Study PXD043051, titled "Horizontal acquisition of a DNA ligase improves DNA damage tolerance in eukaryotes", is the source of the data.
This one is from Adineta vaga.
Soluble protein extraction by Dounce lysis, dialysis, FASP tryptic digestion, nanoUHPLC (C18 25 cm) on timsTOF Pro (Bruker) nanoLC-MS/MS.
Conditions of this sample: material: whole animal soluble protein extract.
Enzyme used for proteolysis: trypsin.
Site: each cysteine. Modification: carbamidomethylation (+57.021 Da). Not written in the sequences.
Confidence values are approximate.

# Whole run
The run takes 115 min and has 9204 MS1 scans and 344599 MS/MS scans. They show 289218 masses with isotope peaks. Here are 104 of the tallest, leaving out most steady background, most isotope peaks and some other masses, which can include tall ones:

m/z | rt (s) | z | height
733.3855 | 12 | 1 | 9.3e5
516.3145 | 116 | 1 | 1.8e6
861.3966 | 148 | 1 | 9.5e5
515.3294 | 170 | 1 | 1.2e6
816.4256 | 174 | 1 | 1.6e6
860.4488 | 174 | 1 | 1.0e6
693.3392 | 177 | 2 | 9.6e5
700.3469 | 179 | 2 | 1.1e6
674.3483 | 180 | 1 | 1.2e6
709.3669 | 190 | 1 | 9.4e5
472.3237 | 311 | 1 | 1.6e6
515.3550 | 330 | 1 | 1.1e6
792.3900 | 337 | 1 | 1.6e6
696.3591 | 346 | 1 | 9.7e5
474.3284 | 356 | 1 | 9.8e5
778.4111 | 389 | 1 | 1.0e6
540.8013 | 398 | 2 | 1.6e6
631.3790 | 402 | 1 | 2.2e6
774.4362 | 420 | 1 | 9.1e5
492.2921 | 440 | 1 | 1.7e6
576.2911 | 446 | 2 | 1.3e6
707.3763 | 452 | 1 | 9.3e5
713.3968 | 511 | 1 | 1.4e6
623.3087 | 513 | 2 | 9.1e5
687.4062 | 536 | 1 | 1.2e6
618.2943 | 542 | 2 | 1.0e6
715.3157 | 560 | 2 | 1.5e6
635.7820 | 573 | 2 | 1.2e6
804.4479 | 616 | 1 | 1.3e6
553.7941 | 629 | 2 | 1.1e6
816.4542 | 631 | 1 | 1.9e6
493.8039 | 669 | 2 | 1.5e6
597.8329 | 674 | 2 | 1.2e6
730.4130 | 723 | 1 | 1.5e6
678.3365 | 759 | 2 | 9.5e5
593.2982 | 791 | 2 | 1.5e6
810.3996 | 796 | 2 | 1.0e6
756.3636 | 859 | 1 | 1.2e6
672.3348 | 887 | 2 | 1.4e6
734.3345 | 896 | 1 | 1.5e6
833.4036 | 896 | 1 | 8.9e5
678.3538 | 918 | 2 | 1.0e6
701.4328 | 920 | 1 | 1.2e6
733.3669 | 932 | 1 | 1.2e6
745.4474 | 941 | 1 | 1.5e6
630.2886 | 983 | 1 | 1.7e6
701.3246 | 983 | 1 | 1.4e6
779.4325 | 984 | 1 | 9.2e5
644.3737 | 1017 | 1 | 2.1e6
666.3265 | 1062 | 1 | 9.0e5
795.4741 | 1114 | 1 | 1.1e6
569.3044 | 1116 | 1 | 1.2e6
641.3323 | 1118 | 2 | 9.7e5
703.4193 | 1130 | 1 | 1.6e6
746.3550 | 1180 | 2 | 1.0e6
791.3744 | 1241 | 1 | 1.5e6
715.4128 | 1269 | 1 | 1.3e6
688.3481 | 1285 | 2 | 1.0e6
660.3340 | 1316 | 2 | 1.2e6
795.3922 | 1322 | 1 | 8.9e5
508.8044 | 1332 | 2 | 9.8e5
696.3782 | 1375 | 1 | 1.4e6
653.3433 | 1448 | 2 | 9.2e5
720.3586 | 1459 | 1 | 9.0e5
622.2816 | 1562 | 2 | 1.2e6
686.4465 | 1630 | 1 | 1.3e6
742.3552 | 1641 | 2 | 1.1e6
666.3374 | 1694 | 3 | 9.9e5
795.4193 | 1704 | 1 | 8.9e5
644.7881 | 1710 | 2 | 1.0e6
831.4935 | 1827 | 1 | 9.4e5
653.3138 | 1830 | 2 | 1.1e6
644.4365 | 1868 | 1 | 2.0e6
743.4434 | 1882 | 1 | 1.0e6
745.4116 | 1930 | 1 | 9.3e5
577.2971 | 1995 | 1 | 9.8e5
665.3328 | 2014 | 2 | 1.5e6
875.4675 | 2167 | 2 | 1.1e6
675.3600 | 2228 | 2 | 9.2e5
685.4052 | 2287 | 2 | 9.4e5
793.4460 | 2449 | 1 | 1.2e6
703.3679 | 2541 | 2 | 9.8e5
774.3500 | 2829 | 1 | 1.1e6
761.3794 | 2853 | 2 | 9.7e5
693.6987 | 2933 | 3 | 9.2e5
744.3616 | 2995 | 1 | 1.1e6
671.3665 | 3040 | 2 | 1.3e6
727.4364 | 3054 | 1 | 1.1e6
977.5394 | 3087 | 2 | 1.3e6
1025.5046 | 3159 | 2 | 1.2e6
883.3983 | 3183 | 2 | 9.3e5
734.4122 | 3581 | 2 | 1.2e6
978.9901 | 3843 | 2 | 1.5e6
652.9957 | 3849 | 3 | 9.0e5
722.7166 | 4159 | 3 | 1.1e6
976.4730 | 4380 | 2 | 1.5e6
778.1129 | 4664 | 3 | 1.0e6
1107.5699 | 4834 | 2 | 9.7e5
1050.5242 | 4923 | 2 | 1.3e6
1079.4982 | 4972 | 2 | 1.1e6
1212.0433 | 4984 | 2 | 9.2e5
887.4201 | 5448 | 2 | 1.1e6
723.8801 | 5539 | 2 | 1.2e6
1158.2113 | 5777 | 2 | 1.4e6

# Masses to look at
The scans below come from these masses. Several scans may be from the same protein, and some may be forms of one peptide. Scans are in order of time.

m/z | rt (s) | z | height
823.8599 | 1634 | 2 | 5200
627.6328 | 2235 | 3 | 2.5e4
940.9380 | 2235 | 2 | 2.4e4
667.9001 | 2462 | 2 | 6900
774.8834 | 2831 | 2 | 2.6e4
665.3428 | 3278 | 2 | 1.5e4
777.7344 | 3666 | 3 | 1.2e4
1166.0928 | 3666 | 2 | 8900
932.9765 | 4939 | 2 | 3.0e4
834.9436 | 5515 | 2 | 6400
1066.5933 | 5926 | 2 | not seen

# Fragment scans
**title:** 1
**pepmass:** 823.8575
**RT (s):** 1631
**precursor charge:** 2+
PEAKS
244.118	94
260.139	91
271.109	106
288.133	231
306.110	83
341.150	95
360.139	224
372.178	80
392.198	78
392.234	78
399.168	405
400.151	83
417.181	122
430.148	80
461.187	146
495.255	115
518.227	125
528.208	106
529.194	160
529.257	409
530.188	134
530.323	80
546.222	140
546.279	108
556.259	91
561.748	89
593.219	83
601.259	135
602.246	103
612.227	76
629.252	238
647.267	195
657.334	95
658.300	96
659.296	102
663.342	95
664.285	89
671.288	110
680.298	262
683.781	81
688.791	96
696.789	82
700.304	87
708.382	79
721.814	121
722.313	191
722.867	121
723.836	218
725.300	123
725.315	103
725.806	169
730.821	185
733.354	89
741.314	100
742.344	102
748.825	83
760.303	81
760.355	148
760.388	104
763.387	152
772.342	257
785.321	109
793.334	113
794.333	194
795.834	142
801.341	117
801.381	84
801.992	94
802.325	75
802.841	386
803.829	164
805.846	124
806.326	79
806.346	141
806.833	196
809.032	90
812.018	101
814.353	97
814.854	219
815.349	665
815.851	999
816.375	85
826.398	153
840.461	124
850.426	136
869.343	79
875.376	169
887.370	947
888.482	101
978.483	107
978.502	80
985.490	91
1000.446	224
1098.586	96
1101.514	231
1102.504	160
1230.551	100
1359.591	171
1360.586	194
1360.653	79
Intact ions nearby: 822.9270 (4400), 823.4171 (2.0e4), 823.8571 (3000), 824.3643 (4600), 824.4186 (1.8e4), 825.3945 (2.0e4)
Call: WTEETIDNEHMNK
Probability correct: 99%
Source protein: E3 ubiquitin-protein ligase PPP1R11 (BJG266_LOCUS30819, A0A818UGW0, Adineta steineri)
Fragment annotation:
392.20 y3
529.26 y4
658.30 y5
772.34 y6
887.37 y7
1000.45 y8
1101.51 y9
1230.55 y10
1359.59 y11
680.30 y11++
730.82 y12++
288.13 b2
417.18 b3
546.22 b4
647.27 b5
760.36 b6
875.38 b7
671.29 y11-H2O++
721.81 y12-H2O++
722.31 y12-NH3++
399.17 b3-H2O
528.21 b4-H2O
629.25 b5-H2O
742.34 b6-H2O
260.14 a2
518.23 a4
814.85 p-H2O++
815.35 p-NH3++
360.14 int(TEE)
461.19 int(TEET)
815.85 p-NH3++ M+1
1360.59 y11 M+1

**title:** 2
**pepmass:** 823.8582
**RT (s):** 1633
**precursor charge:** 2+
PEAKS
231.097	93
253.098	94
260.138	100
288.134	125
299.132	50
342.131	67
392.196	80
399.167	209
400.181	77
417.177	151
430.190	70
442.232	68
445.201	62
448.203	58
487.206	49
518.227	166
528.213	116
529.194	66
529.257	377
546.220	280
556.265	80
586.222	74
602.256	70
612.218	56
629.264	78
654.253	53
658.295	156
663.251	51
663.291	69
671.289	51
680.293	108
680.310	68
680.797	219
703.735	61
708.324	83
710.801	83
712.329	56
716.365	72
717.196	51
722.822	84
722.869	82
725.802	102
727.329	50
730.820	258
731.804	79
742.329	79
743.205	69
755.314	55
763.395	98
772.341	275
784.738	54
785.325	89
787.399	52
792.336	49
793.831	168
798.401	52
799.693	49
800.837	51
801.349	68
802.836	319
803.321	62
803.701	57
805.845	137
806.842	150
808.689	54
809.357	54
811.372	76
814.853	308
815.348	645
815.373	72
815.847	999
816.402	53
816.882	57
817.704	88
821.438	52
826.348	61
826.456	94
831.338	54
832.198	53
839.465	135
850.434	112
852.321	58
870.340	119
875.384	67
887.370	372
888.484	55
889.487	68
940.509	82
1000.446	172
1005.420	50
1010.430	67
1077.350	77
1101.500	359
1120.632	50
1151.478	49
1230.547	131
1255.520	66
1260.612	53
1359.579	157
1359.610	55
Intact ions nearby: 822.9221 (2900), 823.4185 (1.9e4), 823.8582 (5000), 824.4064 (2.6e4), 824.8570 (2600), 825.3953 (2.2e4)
Same precursor as scan 1 and at about the same time. The peaks in common include scan 1's y6, y7, y8, y9, y10, y11, y11++ and y12++.
Call: WTEETIDNEHMNK
Probability correct: 99%
Source protein: E3 ubiquitin-protein ligase PPP1R11 (BJG266_LOCUS30819, A0A818UGW0, Adineta steineri)
Fragment annotation:
392.20 y3
529.26 y4
658.30 y5
772.34 y6
887.37 y7
1000.45 y8
1101.50 y9
1230.55 y10
1359.58 y11
680.29 y11++
730.82 y12++
288.13 b2
417.18 b3
546.22 b4
875.38 b7
1255.52 b10
755.31 y6-NH3
870.34 y7-NH3
671.29 y11-H2O++
399.17 b3-H2O
528.21 b4-H2O
629.26 b5-H2O
742.33 b6-H2O
260.14 a2
518.23 a4
814.85 p-H2O++
815.35 p-NH3++
231.10 int(TE)
815.85 p-NH3++ M+1

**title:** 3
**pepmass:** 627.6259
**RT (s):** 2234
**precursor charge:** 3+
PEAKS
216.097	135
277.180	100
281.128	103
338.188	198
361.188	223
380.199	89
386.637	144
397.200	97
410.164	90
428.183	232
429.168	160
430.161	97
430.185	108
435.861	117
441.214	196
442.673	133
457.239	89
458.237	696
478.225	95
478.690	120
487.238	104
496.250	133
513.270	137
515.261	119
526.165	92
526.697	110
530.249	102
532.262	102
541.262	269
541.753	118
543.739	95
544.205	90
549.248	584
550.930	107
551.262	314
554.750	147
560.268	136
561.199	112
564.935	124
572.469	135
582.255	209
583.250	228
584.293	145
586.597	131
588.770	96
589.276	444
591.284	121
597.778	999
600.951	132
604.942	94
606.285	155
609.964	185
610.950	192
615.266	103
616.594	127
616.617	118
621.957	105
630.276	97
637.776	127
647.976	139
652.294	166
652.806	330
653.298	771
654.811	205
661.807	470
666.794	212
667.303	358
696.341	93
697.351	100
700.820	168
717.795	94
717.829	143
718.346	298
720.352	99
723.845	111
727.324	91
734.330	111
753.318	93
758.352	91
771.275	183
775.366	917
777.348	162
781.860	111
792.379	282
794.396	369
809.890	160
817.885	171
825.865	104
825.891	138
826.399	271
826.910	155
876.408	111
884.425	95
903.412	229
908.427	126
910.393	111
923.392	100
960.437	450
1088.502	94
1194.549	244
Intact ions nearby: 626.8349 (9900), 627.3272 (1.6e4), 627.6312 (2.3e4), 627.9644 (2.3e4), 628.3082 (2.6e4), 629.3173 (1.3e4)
Call: ETTNIQPHGGAWMPADR
Probability correct: 99%
Source protein: a variant or close relative of Nucleoporin Nup120/160 beta-propeller domain-containing protein (EDS130_LOCUS13531, A0A814EUU8, Adineta ricciae)
Fragment annotation:
361.19 y3
458.24 y4
589.28 y5
775.37 y6
903.41 y8
960.44 y9
549.25 y10++
1194.55 y11
597.78 y11++
661.81 y12++
718.35 y13++
825.89 y15++
550.93 y15+++
876.41 y16++
441.21 y4-NH3
588.77 y11-H2O++
652.81 y12-H2O++
653.30 y12-NH3++
428.18 b4-H2O
429.17 b4-NH3
541.26 b5-H2O
1088.50 b11-H2O
621.96 p-NH3+++
216.10 int(TN)
457.24 int(TNIQ)
826.40 y15++ M+1

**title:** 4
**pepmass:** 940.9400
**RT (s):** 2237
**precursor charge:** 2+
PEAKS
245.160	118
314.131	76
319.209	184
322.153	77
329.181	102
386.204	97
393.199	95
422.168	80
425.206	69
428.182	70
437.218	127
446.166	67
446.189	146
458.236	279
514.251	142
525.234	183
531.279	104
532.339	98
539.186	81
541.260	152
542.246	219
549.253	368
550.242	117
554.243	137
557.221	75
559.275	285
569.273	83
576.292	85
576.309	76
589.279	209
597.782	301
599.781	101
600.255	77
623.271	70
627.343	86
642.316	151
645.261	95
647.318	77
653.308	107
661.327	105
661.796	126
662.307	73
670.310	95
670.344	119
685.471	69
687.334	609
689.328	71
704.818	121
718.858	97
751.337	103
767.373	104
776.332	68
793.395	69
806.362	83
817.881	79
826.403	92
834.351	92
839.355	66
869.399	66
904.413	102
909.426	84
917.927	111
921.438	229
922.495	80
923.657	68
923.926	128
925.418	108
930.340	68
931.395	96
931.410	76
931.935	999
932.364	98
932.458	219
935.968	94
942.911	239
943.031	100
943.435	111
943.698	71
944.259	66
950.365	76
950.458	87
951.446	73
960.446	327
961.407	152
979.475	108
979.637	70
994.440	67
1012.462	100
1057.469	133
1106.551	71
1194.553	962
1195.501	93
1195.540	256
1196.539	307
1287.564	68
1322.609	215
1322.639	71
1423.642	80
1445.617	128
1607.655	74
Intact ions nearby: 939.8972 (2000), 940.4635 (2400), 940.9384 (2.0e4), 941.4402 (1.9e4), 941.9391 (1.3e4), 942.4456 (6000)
The same neutral mass as scan 3, at another charge and at about the same time. Recurring here: that scan's y4, y5, y9, y10++, y11 and y11++.
Call: ETTNIQPHGGAWMPADR
Probability correct: 90%
Source protein: a variant or close relative of Nucleoporin Nup120/160 beta-propeller domain-containing protein (EDS130_LOCUS13531, A0A814EUU8, Adineta ricciae)
Fragment annotation:
458.24 y4
589.28 y5
960.45 y9
549.25 y10++
1194.55 y11
597.78 y11++
1322.61 y12
446.19 b4
559.28 b5
687.33 b6
921.44 b8
1423.64 b13
428.18 b4-H2O
541.26 b5-H2O
542.25 b5-NH3
670.31 b6-NH3
904.41 b8-NH3
531.28 a5
931.94 p-H2O++
329.18 int(TNI)

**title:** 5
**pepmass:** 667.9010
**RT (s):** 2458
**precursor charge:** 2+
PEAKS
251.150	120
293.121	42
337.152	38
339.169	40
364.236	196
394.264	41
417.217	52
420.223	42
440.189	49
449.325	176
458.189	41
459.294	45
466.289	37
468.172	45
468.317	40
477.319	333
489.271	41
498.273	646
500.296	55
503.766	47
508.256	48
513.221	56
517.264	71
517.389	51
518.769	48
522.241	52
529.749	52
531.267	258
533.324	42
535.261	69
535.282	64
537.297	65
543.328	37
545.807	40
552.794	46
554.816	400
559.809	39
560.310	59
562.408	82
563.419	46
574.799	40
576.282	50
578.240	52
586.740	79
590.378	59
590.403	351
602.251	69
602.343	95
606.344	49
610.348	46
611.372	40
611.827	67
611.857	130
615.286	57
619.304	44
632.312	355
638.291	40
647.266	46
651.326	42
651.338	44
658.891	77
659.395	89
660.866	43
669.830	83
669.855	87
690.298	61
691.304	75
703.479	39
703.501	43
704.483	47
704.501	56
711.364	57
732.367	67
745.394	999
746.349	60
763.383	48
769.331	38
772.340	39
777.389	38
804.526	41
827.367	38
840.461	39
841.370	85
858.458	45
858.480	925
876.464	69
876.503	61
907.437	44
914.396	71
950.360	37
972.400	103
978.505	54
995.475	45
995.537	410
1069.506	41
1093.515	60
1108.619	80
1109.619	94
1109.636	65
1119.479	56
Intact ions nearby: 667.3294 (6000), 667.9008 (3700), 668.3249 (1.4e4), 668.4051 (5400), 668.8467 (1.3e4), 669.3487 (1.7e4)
Call: unknown

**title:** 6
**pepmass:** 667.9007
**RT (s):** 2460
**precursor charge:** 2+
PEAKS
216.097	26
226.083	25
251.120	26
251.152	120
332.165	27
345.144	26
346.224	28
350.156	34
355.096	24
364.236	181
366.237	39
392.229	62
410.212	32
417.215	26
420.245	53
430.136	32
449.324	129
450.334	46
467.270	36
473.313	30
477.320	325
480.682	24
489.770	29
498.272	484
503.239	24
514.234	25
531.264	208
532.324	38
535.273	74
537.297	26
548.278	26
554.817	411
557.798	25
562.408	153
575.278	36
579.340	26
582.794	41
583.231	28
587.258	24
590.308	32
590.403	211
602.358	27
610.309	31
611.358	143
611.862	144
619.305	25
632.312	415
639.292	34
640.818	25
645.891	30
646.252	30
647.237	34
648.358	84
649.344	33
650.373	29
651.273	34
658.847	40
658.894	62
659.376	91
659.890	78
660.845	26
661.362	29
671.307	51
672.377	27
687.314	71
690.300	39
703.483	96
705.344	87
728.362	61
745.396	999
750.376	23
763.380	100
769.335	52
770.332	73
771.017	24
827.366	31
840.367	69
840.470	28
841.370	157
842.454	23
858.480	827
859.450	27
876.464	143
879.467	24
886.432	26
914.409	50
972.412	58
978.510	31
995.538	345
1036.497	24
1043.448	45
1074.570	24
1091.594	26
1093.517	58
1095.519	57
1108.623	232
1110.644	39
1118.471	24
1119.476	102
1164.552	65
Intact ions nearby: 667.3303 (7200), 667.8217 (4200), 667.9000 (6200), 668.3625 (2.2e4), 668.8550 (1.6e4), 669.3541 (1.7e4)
Call: not identified

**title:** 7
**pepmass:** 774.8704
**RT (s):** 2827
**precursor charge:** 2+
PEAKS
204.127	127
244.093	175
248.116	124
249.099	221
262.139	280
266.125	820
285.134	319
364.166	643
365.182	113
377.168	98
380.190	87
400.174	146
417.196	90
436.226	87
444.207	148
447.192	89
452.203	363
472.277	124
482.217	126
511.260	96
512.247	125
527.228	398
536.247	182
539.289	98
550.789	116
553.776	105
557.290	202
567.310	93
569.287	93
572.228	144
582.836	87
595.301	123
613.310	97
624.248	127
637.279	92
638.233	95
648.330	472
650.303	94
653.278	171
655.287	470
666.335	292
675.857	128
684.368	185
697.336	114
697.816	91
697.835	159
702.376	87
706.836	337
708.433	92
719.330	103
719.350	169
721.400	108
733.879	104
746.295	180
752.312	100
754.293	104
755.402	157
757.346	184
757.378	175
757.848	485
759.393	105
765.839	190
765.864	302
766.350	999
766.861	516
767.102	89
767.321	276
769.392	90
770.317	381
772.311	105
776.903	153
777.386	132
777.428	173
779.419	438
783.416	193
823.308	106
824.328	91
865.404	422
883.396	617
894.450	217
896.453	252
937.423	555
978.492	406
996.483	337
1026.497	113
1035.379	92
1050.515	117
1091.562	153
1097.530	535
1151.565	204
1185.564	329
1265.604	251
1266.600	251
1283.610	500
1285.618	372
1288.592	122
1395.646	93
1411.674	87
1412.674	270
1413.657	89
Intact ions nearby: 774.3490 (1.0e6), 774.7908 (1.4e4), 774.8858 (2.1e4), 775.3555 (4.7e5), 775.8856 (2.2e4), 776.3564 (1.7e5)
Call: HQWTILDQYCGK
Probability correct: 99%
Source protein: a variant or close relative of Nucleoporin Nup120/160 beta-propeller domain-containing protein (EDS130_LOCUS13531, A0A814EUU8, Adineta ricciae)
Fragment annotation:
364.17 y3
527.23 y4
655.29 y5
770.32 y6
883.40 y7
996.48 y8
1097.53 y9
1283.61 y10
1411.67 y11
266.13 b2
452.20 b3
666.34 b5
779.42 b6
894.45 b7
1185.56 b9
1265.60 y10-H2O
697.34 y11-H2O++
248.12 b2-H2O
249.10 b2-NH3
648.33 b5-H2O
765.86 p-H2O++
766.35 p-NH3++
244.09 int(DQ)
697.84 y11-H2O++ M+1
1266.60 y10-H2O M+1
Likely also present: HFNTLGINEFDDK/2 at m/z 775.37, with y2 262.14, b2 285.13, y3 377.17, b5 613.31, y5 653.28, y6 767.32, b7 783.42, y8 937.42, b9 1026.50, y9 1050.52, y10 1151.57, b11 1288.59, y12 1412.67

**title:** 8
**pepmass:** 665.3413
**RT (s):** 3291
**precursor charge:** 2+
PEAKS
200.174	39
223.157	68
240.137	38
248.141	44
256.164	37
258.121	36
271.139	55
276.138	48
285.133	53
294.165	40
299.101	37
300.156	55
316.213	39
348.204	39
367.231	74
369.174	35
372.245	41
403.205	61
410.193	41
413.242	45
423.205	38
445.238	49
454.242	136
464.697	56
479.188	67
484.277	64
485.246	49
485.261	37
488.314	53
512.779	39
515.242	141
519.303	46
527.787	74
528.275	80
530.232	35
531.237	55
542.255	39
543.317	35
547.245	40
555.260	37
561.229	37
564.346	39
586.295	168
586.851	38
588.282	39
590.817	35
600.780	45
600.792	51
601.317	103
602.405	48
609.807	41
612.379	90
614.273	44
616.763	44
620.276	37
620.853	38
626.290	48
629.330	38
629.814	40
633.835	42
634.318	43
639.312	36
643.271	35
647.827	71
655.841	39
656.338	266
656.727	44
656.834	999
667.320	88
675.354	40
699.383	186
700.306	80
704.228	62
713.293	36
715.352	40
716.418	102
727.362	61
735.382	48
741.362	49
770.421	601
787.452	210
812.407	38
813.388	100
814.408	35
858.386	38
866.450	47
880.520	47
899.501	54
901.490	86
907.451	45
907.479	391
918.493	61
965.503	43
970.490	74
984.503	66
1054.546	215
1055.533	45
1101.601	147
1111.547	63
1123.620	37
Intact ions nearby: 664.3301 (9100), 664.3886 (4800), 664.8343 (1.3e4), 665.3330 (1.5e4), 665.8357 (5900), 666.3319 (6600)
Call: QFFHALTFYR
Probability correct: 99%
Source protein: Nucleoporin Nup120/160 beta-propeller domain-containing protein (EDS130_LOCUS13531, A0A814EUU8, Adineta ricciae)
Fragment annotation:
485.25 y3
586.30 y4
699.38 y5
770.42 y6
907.48 y7
454.24 y7++
1054.55 y8
527.79 y8++
601.32 y9++
276.14 b2
423.21 b3
445.24 y7-H2O++
258.12 b2-H2O
542.26 b4-H2O
614.27 b5-NH3
727.36 b6-NH3
248.14 a2
656.34 p-H2O++
656.83 p-NH3++
285.13 int(FH)

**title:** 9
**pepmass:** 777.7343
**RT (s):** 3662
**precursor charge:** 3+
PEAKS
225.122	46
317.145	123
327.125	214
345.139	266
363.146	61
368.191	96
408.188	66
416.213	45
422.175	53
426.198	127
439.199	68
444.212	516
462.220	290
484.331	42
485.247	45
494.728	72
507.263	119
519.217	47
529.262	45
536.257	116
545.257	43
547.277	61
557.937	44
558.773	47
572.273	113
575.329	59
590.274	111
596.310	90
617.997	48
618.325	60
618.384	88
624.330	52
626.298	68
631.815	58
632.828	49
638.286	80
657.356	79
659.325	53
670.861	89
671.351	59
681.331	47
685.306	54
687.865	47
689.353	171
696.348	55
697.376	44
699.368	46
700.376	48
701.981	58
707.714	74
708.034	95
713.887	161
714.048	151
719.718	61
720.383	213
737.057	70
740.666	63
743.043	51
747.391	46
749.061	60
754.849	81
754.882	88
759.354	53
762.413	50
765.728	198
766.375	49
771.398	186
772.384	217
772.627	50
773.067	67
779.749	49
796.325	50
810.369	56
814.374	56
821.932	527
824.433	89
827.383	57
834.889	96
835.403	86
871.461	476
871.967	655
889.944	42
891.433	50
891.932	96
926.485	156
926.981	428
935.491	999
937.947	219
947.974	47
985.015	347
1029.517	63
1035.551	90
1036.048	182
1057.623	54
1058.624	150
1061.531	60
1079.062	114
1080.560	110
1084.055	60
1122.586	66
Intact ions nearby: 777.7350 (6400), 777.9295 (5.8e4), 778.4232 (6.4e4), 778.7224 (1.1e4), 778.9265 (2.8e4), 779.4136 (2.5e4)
Call: SSSTVQVTDTMHPTQLSGLLTK
Probability correct: 99%
Source protein: Nucleoporin Nup120/160 beta-propeller domain-containing protein (EDS130_LOCUS13531, A0A814EUU8, Adineta ricciae)
Fragment annotation:
618.38 y6
1057.62 y10
713.89 y13++
771.40 y14++
821.93 y15++
871.46 y16++
935.49 y17++
985.02 y18++
1035.55 y19++
1079.06 y20++
1122.59 y21++
363.15 b4
462.22 b5
590.27 b6
689.35 b7
926.49 y17-H2O++
926.98 y17-NH3++
345.14 b4-H2O
444.21 b5-H2O
572.27 b6-H2O
772.38 b8-H2O
891.93 b17-H2O++
1084.06 b21-H2O++
416.21 int(STVQ)
871.97 y16++ M+1
1036.05 y19++ M+1

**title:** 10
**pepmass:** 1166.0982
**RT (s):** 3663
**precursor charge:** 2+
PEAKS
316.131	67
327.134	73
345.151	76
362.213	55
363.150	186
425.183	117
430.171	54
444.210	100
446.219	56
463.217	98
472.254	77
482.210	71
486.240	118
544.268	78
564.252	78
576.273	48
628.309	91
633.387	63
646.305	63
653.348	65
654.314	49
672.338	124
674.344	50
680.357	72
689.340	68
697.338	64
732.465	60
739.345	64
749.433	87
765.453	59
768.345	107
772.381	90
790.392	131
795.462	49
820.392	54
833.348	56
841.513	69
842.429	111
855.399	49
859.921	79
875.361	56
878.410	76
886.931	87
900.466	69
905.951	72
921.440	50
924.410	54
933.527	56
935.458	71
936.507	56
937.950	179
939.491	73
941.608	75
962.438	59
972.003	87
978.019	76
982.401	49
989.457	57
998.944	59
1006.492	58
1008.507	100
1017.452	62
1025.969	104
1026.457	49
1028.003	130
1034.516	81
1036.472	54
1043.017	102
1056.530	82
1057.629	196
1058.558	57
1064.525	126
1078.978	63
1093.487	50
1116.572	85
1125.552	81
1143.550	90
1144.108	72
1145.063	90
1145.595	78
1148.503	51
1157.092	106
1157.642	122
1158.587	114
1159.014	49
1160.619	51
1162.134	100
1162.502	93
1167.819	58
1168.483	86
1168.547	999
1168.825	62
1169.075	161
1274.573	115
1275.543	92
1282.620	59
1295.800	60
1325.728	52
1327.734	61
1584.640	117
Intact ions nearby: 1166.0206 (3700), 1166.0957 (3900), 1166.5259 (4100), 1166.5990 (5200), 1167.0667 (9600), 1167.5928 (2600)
The same neutral mass as scan 9, at another charge and at about the same time. The peaks in common include that scan's b4, b7 and y10.
Call: SSSTVQVTDTMHPTQLSGLLTK
Probability correct: 60%
Source protein: Nucleoporin Nup120/160 beta-propeller domain-containing protein (EDS130_LOCUS13531, A0A814EUU8, Adineta ricciae), if the peptide is right
Fragment annotation:
1057.63 y10
1325.73 y12
363.15 b4
689.34 b7
790.39 b8
1274.57 b12
841.51 y8-H2O
444.21 b5-H2O
772.38 b8-H2O
989.46 b10-NH3
1157.09 p-H2O++

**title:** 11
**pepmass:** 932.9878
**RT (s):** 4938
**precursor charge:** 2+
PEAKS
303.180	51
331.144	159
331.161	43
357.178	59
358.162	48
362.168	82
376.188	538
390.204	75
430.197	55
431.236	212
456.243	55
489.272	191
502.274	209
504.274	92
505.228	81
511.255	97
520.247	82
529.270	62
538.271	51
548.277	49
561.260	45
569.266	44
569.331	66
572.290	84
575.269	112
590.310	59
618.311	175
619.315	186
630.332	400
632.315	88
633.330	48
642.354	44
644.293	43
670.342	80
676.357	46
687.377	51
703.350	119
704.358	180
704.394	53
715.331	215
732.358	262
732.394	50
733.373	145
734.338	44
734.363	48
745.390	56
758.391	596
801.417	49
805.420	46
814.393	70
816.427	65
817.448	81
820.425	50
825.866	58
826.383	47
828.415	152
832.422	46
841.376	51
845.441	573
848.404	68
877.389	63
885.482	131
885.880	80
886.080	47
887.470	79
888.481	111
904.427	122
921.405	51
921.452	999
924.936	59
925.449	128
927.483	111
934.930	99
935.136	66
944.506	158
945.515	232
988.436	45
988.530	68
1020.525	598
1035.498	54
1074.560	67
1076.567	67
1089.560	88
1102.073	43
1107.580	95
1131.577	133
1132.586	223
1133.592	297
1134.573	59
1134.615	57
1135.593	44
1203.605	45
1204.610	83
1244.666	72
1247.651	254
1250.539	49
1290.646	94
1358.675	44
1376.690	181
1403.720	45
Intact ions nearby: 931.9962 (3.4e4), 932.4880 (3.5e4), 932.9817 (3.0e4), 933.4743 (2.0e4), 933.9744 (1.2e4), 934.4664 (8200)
Call: DLFIENLVYQQAQQR
Probability correct: 99%
Source protein: Nucleoporin Nup120/160 beta-propeller domain-containing protein (EDS130_LOCUS13531, A0A814EUU8, Adineta ricciae)
Fragment annotation:
303.18 y2
431.24 y3
502.27 y4
630.33 y5
758.39 y6
921.45 y7
1020.53 y8
1133.59 y9
1247.65 y10
1376.69 y11
745.39 y12++
376.19 b3
489.27 b4
618.31 b5
732.36 b6
845.44 b7
944.51 b8
1107.58 b9
904.43 y7-NH3
1358.68 y11-H2O
715.33 b6-NH3
828.42 b7-NH3
927.48 b8-NH3
1089.56 b9-H2O
704.36 a6
817.45 a7
357.18 int(IEN)
390.20 int(FIE)
456.24 int(ENLV)
Likely also present: AVCMLSNTTAIAEAWAR/2 at m/z 932.96, with b3 331.14, b5 575.27, y5 632.32, y6 703.35, b8 877.39, y8 887.47, y11 1203.61, y12 1290.65, y13 1403.72

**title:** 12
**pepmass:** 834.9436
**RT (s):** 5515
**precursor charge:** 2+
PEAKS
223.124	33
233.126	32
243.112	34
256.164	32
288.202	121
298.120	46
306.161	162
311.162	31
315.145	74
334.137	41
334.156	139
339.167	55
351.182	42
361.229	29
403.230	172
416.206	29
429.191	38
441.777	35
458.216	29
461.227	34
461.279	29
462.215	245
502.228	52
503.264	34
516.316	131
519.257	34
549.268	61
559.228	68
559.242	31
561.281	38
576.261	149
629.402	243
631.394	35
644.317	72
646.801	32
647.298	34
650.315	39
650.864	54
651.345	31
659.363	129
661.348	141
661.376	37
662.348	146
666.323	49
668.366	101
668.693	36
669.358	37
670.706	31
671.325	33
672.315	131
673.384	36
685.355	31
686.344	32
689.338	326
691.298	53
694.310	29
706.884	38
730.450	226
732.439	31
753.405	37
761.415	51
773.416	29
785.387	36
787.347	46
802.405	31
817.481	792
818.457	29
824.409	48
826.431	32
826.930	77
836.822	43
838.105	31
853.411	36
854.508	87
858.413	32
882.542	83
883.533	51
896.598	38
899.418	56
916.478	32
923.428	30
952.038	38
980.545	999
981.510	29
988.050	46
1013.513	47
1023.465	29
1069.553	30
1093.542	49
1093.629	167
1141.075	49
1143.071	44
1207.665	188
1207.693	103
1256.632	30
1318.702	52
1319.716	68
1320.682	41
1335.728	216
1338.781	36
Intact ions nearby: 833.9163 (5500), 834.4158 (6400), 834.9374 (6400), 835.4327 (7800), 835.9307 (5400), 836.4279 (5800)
Call: FWQNLYSTLIDLR
Probability correct: 99%
Source protein: Nucleoporin Nup120/160 beta-propeller domain-containing protein (EDS130_LOCUS13531, A0A814EUU8, Adineta ricciae)
Fragment annotation:
288.20 y2
403.23 y3
516.32 y4
629.40 y5
730.45 y6
817.48 y7
980.55 y8
1093.63 y9
1207.67 y10
1335.73 y11
668.37 y11++
761.42 y12++
334.16 b2
462.22 b3
576.26 b4
689.34 b5
1318.70 y11-NH3
659.36 y11-H2O++
559.23 b4-NH3
671.33 b5-H2O
672.32 b5-NH3
1023.47 b8-NH3
306.16 a2
661.35 a5
826.43 p-NH3++
243.11 int(QN)
315.15 int(WQ)
429.19 int(WQN)
519.26 int(QNLY)
1319.72 y11-NH3 M+1

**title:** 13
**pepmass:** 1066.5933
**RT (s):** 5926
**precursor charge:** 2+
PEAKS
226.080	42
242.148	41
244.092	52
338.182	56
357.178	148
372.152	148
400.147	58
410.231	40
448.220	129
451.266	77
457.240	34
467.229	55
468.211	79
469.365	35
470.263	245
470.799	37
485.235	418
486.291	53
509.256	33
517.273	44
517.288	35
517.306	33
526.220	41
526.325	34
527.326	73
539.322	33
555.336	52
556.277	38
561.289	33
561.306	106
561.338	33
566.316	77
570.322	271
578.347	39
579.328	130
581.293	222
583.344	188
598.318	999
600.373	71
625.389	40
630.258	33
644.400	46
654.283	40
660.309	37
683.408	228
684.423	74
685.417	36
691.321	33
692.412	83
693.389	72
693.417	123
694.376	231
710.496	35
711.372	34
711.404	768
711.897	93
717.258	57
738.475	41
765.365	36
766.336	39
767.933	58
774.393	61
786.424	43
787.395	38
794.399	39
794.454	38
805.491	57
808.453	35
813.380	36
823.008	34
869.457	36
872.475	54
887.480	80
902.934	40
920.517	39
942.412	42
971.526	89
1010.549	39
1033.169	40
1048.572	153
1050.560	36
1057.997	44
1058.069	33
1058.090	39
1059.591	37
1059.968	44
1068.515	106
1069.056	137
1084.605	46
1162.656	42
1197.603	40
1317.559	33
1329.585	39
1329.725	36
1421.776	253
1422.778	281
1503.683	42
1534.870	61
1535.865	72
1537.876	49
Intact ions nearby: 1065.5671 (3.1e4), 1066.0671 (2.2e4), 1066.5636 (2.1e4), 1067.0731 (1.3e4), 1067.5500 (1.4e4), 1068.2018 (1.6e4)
Call: LQDQILPYLQDLLRIYQ
Probability correct: 99%
Source protein: Nucleoporin Nup120/160 beta-propeller domain-containing protein (EDS130_LOCUS13531, A0A814EUU8, Adineta ricciae)
Fragment annotation:
579.33 y4
692.41 y5
805.49 y6
920.52 y7
1048.57 y8
1421.78 y11
1534.87 y12
767.93 y12++
242.15 b2
357.18 b3
485.24 b4
598.32 b5
711.40 b6
808.45 b7
971.53 b8
1084.61 b9
467.23 b4-H2O
468.21 b4-NH3
581.29 b5-NH3
693.39 b6-H2O
694.38 b6-NH3
1422.78 b12-H2O
1535.87 b13-H2O
457.24 a4
570.32 a5
683.41 a6
1058.07 p-NH3++
244.09 int(QD)
372.15 int(QDQ)
470.26 int(DQIL)

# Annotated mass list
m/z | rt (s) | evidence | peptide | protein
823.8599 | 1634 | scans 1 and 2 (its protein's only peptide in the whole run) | WTEETIDNEHMNK | E3 ubiquitin-protein ligase PPP1R11 (A0A818UGW0) (rests on one peptide)
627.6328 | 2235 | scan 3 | ETTNIQPHGGAWMPADR | a variant or close relative of Nucleoporin Nup120/160 beta-propeller domain-containing protein (A0A814EUU8)
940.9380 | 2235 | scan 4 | ETTNIQPHGGAWMPADR | a variant or close relative of Nucleoporin Nup120/160 beta-propeller domain-containing protein (A0A814EUU8)
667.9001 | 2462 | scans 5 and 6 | unlabelled | -
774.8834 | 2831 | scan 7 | HQWTILDQYCGK | a variant or close relative of Nucleoporin Nup120/160 beta-propeller domain-containing protein (A0A814EUU8)
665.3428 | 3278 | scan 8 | QFFHALTFYR | Nucleoporin Nup120/160 beta-propeller domain-containing protein (A0A814EUU8)
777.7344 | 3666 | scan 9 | SSSTVQVTDTMHPTQLSGLLTK | Nucleoporin Nup120/160 beta-propeller domain-containing protein (A0A814EUU8)
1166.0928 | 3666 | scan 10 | SSSTVQVTDTMHPTQLSGLLTK (uncertain) | Nucleoporin Nup120/160 beta-propeller domain-containing protein (A0A814EUU8), if the peptide is right
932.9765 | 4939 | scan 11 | DLFIENLVYQQAQQR | Nucleoporin Nup120/160 beta-propeller domain-containing protein (A0A814EUU8)
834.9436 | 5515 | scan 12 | FWQNLYSTLIDLR | Nucleoporin Nup120/160 beta-propeller domain-containing protein (A0A814EUU8)
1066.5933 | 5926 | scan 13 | LQDQILPYLQDLLRIYQ | Nucleoporin Nup120/160 beta-propeller domain-containing protein (A0A814EUU8)

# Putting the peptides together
- Scans 3, 4, 7, 8, 9, 11, 12 and 13: 7 peptides of Nucleoporin Nup120/160 beta-propeller domain-containing protein (EDS130_LOCUS13531, A0A814EUU8, Adineta ricciae) or of its close relatives. Scan 10 may belong here too.